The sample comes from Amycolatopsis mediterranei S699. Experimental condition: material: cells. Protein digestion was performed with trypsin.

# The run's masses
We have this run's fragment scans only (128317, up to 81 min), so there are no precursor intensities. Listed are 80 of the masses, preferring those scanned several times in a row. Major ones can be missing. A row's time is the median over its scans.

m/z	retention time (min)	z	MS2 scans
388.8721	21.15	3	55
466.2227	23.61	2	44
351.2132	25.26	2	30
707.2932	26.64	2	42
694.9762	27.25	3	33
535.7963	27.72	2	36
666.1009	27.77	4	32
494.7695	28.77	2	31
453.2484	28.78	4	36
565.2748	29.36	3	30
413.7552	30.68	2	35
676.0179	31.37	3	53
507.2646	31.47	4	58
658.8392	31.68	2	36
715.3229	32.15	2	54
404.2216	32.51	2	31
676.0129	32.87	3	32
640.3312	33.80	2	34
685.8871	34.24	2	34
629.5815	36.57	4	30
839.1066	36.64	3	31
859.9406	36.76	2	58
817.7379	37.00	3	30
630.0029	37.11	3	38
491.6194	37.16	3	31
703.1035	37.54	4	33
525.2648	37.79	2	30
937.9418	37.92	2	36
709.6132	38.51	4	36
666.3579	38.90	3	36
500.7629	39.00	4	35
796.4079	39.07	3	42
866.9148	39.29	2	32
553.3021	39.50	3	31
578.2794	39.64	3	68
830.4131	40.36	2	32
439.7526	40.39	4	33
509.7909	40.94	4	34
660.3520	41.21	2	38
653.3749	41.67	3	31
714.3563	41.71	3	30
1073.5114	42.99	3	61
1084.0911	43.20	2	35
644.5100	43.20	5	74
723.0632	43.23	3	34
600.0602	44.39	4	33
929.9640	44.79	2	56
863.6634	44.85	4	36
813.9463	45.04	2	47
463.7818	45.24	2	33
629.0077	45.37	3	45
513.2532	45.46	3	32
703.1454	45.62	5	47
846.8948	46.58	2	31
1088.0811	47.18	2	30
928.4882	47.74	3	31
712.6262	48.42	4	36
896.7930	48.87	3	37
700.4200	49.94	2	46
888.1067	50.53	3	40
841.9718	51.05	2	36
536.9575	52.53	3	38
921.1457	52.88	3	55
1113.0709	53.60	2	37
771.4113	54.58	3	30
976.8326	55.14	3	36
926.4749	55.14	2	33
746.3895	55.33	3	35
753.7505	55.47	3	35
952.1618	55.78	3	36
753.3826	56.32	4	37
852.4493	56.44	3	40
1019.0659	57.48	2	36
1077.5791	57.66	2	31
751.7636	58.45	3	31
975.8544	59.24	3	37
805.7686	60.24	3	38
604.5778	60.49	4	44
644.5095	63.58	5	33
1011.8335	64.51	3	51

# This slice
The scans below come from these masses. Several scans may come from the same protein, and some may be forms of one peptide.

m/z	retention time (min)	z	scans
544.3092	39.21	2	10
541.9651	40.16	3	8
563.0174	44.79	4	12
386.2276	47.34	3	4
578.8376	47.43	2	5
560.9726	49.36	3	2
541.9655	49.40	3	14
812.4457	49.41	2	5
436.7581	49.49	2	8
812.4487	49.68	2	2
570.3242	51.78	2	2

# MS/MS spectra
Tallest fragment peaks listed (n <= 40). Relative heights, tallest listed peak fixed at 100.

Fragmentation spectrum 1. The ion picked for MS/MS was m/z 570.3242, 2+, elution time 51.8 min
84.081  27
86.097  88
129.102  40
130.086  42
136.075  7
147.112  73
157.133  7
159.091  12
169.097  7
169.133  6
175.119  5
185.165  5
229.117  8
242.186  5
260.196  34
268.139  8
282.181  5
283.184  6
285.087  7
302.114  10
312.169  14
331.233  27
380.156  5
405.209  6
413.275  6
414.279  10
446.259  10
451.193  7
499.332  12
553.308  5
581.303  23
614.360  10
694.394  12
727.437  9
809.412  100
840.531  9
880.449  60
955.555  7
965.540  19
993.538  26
Candidate: [-17.0265]-QREALIDALK
Confidence: 0.99
From: Integration host factor (RAM_43155, A0A9R0UDS7)
Peak identities: K-NH3 immonium at 84.081, L/I immonium at 86.097, y1-H2O at 129.102, y1-NH3 at 130.086, y1 at 147.112, internal ID at 229.117, y2-H2O at 242.186, y2 at 260.196, b2 at 268.139, y3 at 331.233, b3-NH3 at 380.156, b7^2 at 405.209, y4 at 446.259, b4-NH3 at 451.193, a5 at 553.308, b5 at 581.303, b7 at 809.412, b8 at 880.449, a9 at 965.540, b9 at 993.538
Likely also present: WDIIDVRPK (2+, m/z 571.32): b2 at 302.114, y4 at 499.332, y5 at 614.360, y7 at 840.531, y8 at 955.555

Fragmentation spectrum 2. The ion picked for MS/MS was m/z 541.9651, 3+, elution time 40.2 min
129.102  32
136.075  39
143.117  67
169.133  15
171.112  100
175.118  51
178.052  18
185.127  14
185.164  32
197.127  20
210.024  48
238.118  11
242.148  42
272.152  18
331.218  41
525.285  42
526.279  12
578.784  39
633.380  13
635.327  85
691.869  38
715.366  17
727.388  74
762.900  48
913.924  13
Candidate: VAALLEQAGIDPDRR
Confidence: 0.99
From: Integration host factor (RAM_43155, A0A9R0UDS7)
Peak identities: a2 at 143.117, b2 at 171.112, y1 at 175.118, internal AL at 185.127, b3 at 242.148, y4^2 at 272.152, y2 at 331.218, y4-H2O at 525.285, y10^2 at 578.784, y11^2 at 635.327, y12^2 at 691.869, y13^2 at 727.388, y14^2 at 762.900

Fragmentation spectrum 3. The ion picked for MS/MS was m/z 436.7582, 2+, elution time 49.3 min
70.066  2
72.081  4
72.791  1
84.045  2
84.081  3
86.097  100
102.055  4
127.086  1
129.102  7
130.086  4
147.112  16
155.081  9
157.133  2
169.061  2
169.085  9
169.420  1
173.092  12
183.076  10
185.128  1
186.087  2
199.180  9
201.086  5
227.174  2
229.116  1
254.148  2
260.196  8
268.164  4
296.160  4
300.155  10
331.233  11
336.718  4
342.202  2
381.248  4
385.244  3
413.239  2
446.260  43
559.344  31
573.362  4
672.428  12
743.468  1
Compared with scan 1, this peptide measures about 267.13 Da lighter. Recurring here: that scan's y1, y2, y3 and y4.
Candidate: EALIDALK
Confidence: 0.99
From: Integration host factor (RAM_43155, A0A9R0UDS7)
Peak identities: E-H2O immonium at 84.045, K-NH3 immonium at 84.081, L/I immonium at 86.097, a1 at 102.055, y1-H2O at 129.102, y1-NH3 at 130.086, y1 at 147.112, internal AL-CO at 157.133, a2 at 173.092, b2-H2O at 183.076, internal AL at 185.128, internal LI-CO at 199.180, b2 at 201.086, internal LI at 227.174, internal ID at 229.116, y2 at 260.196, b3-H2O at 296.160, internal IDA at 300.155, y3 at 331.233, y6^2 at 336.718, internal LID at 342.202, internal ALID at 413.239, y4 at 446.260, y5 at 559.344, y6 at 672.428, y7 at 743.468

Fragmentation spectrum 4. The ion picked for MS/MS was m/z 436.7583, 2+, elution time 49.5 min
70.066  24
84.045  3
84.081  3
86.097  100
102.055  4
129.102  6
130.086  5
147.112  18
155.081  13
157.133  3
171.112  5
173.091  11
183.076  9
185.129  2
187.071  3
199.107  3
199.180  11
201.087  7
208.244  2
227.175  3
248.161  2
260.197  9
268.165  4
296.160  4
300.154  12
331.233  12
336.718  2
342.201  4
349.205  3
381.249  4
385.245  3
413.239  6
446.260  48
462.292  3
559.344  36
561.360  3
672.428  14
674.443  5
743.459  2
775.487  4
Same precursor as scan 3 and at about the same time. The peaks in common include scan 3's y1, y2, y3, y4, y5, y6, y6^2 and y7.
Candidate: EALIDALK
Confidence: 0.99
From: Integration host factor (RAM_43155, A0A9R0UDS7)
Peak identities: E-H2O immonium at 84.045, K-NH3 immonium at 84.081, L/I immonium at 86.097, a1 at 102.055, y1-H2O at 129.102, y1-NH3 at 130.086, y1 at 147.112, internal AL-CO at 157.133, a2 at 173.091, b2-H2O at 183.076, internal AL at 185.129, internal DA at 187.071, internal LI-CO at 199.180, b2 at 201.087, internal LI at 227.175, y2 at 260.197, b3-H2O at 296.160, internal IDA at 300.154, y3 at 331.233, y6^2 at 336.718, internal LID at 342.201, internal ALID at 413.239, y4 at 446.260, y5 at 559.344, y6 at 672.428, y7 at 743.459

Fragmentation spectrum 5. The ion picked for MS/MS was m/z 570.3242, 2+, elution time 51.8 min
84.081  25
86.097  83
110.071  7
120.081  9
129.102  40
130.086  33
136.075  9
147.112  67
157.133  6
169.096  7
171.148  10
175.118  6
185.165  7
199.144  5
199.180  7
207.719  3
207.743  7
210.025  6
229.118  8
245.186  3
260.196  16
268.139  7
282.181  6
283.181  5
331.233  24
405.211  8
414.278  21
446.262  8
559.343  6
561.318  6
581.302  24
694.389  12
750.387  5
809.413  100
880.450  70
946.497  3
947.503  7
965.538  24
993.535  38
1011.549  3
The same precursor as scan 1 and at about the same time. Recurring here: scan 1's b7, b7^2, b8, b9, y1, y2, y3 and y4.
Candidate: [-17.0265]-QREALIDALK
Confidence: 0.99
From: Integration host factor (RAM_43155, A0A9R0UDS7)
Peak identities: K-NH3 immonium at 84.081, L/I immonium at 86.097, y1-H2O at 129.102, y1-NH3 at 130.086, y1 at 147.112, internal ID at 229.118, y2 at 260.196, b2 at 268.139, y3 at 331.233, b7^2 at 405.211, y4 at 446.262, y5 at 559.343, precursor-H2O^2 at 561.318, b5 at 581.302, b6 at 694.389, b7 at 809.413, b8 at 880.450, a9 at 965.538, b9 at 993.535

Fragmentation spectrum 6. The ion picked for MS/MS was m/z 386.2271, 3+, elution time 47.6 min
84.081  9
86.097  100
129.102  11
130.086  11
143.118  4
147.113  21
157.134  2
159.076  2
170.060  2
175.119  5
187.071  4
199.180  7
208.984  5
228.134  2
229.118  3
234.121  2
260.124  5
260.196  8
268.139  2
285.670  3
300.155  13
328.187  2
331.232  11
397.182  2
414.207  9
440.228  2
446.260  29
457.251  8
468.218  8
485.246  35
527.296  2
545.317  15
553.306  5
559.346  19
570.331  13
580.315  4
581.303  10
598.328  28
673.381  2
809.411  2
Compared with scan 1, this peptide measures about 17.03 Da heavier. The peaks in common include scan 1's y1, y2, y3 and y4. Shifted by that mass: that scan's b5 to 598.328.
Candidate: QREALIDALK
Confidence: 0.99
From: Integration host factor (RAM_43155, A0A9R0UDS7)
Peak identities: K-NH3 immonium at 84.081, L/I immonium at 86.097, y1-H2O at 129.102, y1-NH3 at 130.086, y1 at 147.113, internal DA-CO at 159.076, internal DA at 187.071, internal ID at 229.118, b4-H2O^2 at 234.121, y2 at 260.196, b2-NH3 at 268.139, internal IDA at 300.155, y3 at 331.232, b3-NH3 at 397.182, b3 at 414.207, y4 at 446.260, a4 at 457.251, b4-NH3 at 468.218, b4 at 485.246, y5 at 559.346, a5 at 570.331, b5-H2O at 580.315, b5-NH3 at 581.303, b5 at 598.328, b7-NH3 at 809.411

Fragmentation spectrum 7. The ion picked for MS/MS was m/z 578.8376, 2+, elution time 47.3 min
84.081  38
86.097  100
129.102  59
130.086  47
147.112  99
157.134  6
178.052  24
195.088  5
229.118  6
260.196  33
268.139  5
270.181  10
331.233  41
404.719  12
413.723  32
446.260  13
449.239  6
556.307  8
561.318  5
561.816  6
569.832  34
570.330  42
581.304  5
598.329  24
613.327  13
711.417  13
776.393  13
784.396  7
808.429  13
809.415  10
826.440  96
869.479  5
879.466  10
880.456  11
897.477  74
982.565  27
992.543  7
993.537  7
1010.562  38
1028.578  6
The same neutral mass as scan 6, in a different charge state and at about the same time. Shared peaks include scan 6's b5, y1, y2, y3 and y4.
Candidate: QREALIDALK
Confidence: 0.99
From: Integration host factor (RAM_43155, A0A9R0UDS7)
Peak identities: K-NH3 immonium at 84.081, L/I immonium at 86.097, y1-H2O at 129.102, y1-NH3 at 130.086, y1 at 147.112, internal ID at 229.118, y2 at 260.196, b2-NH3 at 268.139, y3 at 331.233, b7-H2O^2 at 404.719, b7^2 at 413.723, y4 at 446.260, b8^2 at 449.239, precursor-H2O^2 at 569.832, a5 at 570.330, b5-NH3 at 581.304, b5 at 598.329, b6 at 711.417, b7-H2O at 808.429, b7-NH3 at 809.415, b7 at 826.440, a8 at 869.479, b8-H2O at 879.466, b8-NH3 at 880.456, b8 at 897.477, a9 at 982.565, b9-H2O at 992.543, b9-NH3 at 993.537, b9 at 1010.562

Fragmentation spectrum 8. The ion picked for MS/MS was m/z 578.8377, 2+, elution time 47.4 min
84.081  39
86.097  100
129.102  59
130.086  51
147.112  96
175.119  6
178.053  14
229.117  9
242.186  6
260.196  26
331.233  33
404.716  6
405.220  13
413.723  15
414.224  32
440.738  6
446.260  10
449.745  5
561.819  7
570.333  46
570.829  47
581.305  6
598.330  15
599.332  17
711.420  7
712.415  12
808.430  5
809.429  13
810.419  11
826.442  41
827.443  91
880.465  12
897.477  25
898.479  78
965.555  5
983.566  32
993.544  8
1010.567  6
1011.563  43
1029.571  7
The same precursor as scan 7 and at about the same time. Recurring here: that scan's b7, b7^2, b8, b9, y1, y2, y3 and y4.
Candidate: QREALIDALK
Confidence: 0.99
From: Integration host factor (RAM_43155, A0A9R0UDS7)
Peak identities: K-NH3 immonium at 84.081, L/I immonium at 86.097, y1-H2O at 129.102, y1-NH3 at 130.086, y1 at 147.112, internal ID at 229.117, y2-H2O at 242.186, y2 at 260.196, y3 at 331.233, b7-H2O^2 at 404.716, b7^2 at 413.723, y4 at 446.260, a5 at 570.333, b5-NH3 at 581.305, b5 at 598.330, b6 at 711.420, b7-H2O at 808.430, b7 at 826.442, b8 at 897.477, b9-NH3 at 993.544, b9 at 1010.567

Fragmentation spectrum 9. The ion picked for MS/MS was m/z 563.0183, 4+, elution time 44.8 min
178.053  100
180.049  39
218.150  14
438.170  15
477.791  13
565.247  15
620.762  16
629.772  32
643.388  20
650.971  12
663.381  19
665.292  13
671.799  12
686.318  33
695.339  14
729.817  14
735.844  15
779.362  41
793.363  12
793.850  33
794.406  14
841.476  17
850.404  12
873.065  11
Candidate: no reliable match

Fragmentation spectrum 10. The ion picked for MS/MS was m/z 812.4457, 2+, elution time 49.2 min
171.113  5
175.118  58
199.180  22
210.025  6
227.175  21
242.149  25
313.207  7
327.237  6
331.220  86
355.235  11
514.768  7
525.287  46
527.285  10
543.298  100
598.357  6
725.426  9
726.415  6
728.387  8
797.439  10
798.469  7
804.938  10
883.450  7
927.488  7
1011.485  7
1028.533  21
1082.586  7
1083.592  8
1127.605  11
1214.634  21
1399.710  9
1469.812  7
The same neutral mass as scan 2, at another charge, but 9 min later. Shared peaks include that scan's b2, b3, y1 and y2.
Candidate: VAALLEQAGIDPDRR
Confidence: 0.99
From: Integration host factor (RAM_43155, A0A9R0UDS7)
Peak identities: b2 at 171.113, y1 at 175.118, internal LL-CO at 199.180, internal LL at 227.175, b3 at 242.149, y2-H2O at 313.207, a4 at 327.237, y2 at 331.220, b4 at 355.235, y4-H2O at 525.287, y4 at 543.298, b7 at 725.426

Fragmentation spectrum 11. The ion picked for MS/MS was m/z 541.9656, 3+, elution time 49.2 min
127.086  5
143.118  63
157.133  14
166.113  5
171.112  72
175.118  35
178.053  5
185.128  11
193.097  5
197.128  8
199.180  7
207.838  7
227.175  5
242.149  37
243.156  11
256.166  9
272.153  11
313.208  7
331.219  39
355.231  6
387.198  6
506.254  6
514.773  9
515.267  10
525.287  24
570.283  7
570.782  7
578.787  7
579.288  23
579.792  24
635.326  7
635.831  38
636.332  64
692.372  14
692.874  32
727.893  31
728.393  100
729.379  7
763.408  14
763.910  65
The same precursor as scan 2, but 9 min later. Recurring here: scan 2's b2, b3, y1, y2, y4^2, y10^2 and y11^2.
Candidate: VAALLEQAGIDPDRR
Confidence: 0.99
From: Integration host factor (RAM_43155, A0A9R0UDS7)
Peak identities: a2 at 143.118, y2^2 at 166.113, b2 at 171.112, y1 at 175.118, b3 at 242.149, internal AAL at 256.166, y4^2 at 272.153, y2-H2O at 313.208, y2 at 331.219, b4 at 355.231, y4-H2O at 525.287, y10^2 at 578.787, y11^2 at 635.326

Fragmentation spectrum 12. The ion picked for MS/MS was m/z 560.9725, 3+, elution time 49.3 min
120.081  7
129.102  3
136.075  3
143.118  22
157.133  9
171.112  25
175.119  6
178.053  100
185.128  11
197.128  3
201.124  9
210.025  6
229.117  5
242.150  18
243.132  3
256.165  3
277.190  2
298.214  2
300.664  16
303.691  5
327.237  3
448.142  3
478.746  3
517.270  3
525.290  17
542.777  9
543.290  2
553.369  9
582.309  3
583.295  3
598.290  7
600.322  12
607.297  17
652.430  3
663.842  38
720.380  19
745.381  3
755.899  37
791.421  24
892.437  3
Relative to scan 10, this peptide measures about 57.02 Da heavier. Recurring here: that scan's b2, b3 and y1. Moved by the same mass: scan 10's y4 to 600.322.
Candidate: VAALLEQAGIDPD[+57.0215]RR
Confidence: 0.70
From: Integration host factor (RAM_43155, A0A9R0UDS7), if the peptide is right
Peak identities: a2 at 143.118, internal AL-CO at 157.133, b2 at 171.112, y1 at 175.119, internal AL at 185.128, internal ID-CO at 201.124, internal ID at 229.117, b3 at 242.150, y3-H2O^2 at 243.132, internal AAL at 256.165, internal ALL at 298.214, y4^2 at 300.664, y8^2 at 478.746, y9^2 at 542.777, y4-H2O at 582.309, y4-NH3 at 583.295, y10-H2O^2 at 598.290, y4 at 600.322, y10^2 at 607.297, y11^2 at 663.842, y12^2 at 720.380, b14-NH3^2 at 745.381, y13^2 at 755.899, y14^2 at 791.421

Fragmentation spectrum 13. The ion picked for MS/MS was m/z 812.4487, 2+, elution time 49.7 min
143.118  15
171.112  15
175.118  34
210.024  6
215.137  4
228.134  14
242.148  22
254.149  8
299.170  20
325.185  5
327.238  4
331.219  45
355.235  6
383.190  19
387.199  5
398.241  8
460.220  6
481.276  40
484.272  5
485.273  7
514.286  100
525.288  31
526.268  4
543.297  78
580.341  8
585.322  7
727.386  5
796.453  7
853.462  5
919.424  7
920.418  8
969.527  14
The same precursor as scan 10 and at about the same time. Shared peaks include that scan's b2, b3, b4, y1, y2 and y4.
Candidate: VAALLEQAGIDPDRR
Confidence: 0.99
From: Integration host factor (RAM_43155, A0A9R0UDS7)
Peak identities: a2 at 143.118, b2 at 171.112, y1 at 175.118, b3 at 242.148, a4 at 327.238, y2 at 331.219, b4 at 355.235, internal GIDP at 383.190, internal LLEQ at 484.272, y4-H2O at 525.288, y4-NH3 at 526.268, y4 at 543.297, y13^2 at 727.386, b8 at 796.453

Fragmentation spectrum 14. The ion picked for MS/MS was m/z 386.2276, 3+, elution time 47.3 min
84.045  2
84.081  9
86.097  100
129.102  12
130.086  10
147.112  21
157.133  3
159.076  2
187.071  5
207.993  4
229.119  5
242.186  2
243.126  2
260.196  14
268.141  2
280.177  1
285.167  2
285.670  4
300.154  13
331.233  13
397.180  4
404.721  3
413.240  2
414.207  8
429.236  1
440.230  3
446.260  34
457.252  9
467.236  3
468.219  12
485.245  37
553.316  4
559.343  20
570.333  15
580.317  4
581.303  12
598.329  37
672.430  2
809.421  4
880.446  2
Same neutral mass as scan 8, at another charge and at about the same time. Recurring here: scan 8's b5, y1, y2, y3 and y4.
Candidate: QREALIDALK
Confidence: 0.99
From: Integration host factor (RAM_43155, A0A9R0UDS7)
Peak identities: E-H2O immonium at 84.045, K-NH3 immonium at 84.081, L/I immonium at 86.097, y1-H2O at 129.102, y1-NH3 at 130.086, y1 at 147.112, internal DA-CO at 159.076, internal DA at 187.071, internal ID at 229.119, y2-H2O at 242.186, b4^2 at 243.126, y2 at 260.196, b2-NH3 at 268.141, y5^2 at 280.177, b2 at 285.167, internal IDA at 300.154, y3 at 331.233, b3-NH3 at 397.180, b7-H2O^2 at 404.721, internal ALID at 413.240, b3 at 414.207, y4-NH3 at 429.236, y4 at 446.260, a4 at 457.252, b4-H2O at 467.236, b4-NH3 at 468.219, b4 at 485.245, y5 at 559.343, a5 at 570.333, b5-H2O at 580.317, b5-NH3 at 581.303, b5 at 598.329, y6 at 672.430, b7-NH3 at 809.421, b8-NH3 at 880.446

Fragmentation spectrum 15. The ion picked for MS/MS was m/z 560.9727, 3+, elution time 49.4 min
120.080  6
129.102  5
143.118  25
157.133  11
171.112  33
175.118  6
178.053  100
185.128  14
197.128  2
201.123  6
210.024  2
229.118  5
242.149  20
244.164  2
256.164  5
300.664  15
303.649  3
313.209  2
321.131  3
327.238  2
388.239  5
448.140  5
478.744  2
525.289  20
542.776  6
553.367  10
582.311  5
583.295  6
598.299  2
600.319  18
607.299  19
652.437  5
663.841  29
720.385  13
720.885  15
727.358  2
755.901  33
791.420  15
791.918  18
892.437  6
Relative to scan 13, the neutral mass is about 57.01 Da heavier. Recurring here: scan 13's b2, b3 and y1. Shifted by that mass, divided by the ion's charge: that scan's y4 to 600.319, y13^2 to 755.901.
Candidate: VAALLEQAGIDPD[+57.0215]RR
Confidence: 0.65
From: Integration host factor (RAM_43155, A0A9R0UDS7), if the peptide is right
Peak identities: a2 at 143.118, internal AL-CO at 157.133, b2 at 171.112, y1 at 175.118, internal AL at 185.128, internal ID-CO at 201.123, internal ID at 229.118, b3 at 242.149, internal AAL at 256.164, y4^2 at 300.664, y2-H2O at 313.209, y8^2 at 478.744, y9^2 at 542.776, y4-H2O at 582.311, y4-NH3 at 583.295, y10-H2O^2 at 598.299, y4 at 600.319, y10^2 at 607.299, y11^2 at 663.841, y12^2 at 720.385, y12^2 iso1 at 720.885, y13^2 at 755.901, y14^2 at 791.420, y14^2 iso1 at 791.918

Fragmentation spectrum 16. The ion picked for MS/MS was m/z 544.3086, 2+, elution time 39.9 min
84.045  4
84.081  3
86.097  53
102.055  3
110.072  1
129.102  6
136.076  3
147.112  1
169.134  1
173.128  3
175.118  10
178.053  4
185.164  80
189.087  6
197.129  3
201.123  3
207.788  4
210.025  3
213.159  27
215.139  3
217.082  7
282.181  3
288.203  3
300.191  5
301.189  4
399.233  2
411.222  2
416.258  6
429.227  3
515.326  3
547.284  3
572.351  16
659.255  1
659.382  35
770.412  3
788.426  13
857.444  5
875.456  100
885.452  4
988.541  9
Candidate: VLSESGVQLR
Confidence: 0.99
From: Helix-turn-helix domain-containing protein (RAM_14550, A0A9R0U898)
Peak identities: E-H2O immonium at 84.045, L/I immonium at 86.097, E immonium at 102.055, internal LS-CO at 173.128, y1 at 175.118, a2 at 185.164, internal SE-CO at 189.087, internal LS at 201.123, b2 at 213.159, internal SE at 217.082, b3-H2O at 282.181, y2 at 288.203, b3 at 300.191, y3-NH3 at 399.233, b4-H2O at 411.222, y3 at 416.258, y4 at 515.326, y5 at 572.351, y6 at 659.382, y7-H2O at 770.412, y7 at 788.426, y8-H2O at 857.444, y8 at 875.456, y9 at 988.541

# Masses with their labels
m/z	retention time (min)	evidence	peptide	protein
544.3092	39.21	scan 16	VLSESGVQLR	Helix-turn-helix domain-containing protein (A0A9R0U898)
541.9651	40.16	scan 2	VAALLEQAGIDPDRR	Integration host factor (A0A9R0UDS7)
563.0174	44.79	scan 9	unknown	-
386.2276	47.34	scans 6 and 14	QREALIDALK	Integration host factor (A0A9R0UDS7)
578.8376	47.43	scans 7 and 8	QREALIDALK	Integration host factor (A0A9R0UDS7)
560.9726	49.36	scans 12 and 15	VAALLEQAGIDPD[+57.0215]RR (uncertain)	Integration host factor (A0A9R0UDS7), if the peptide is right
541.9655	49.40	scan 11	VAALLEQAGIDPDRR	Integration host factor (A0A9R0UDS7)
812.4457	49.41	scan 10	VAALLEQAGIDPDRR	Integration host factor (A0A9R0UDS7)
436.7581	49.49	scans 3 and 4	EALIDALK	Integration host factor (A0A9R0UDS7)
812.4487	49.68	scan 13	VAALLEQAGIDPDRR	Integration host factor (A0A9R0UDS7)
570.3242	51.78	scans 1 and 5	[-17.0265]-QREALIDALK	Integration host factor (A0A9R0UDS7)

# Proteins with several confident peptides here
- Scans 1, 2, 3, 4, 5, 6, 7, 8, 10, 11, 13 and 14: 3 peptides of Integration host factor (RAM_43155, A0A9R0UDS7). These scans cover residues 58-72 and 80-89 of its 89 residues. Scans 12 and 15 may belong here too.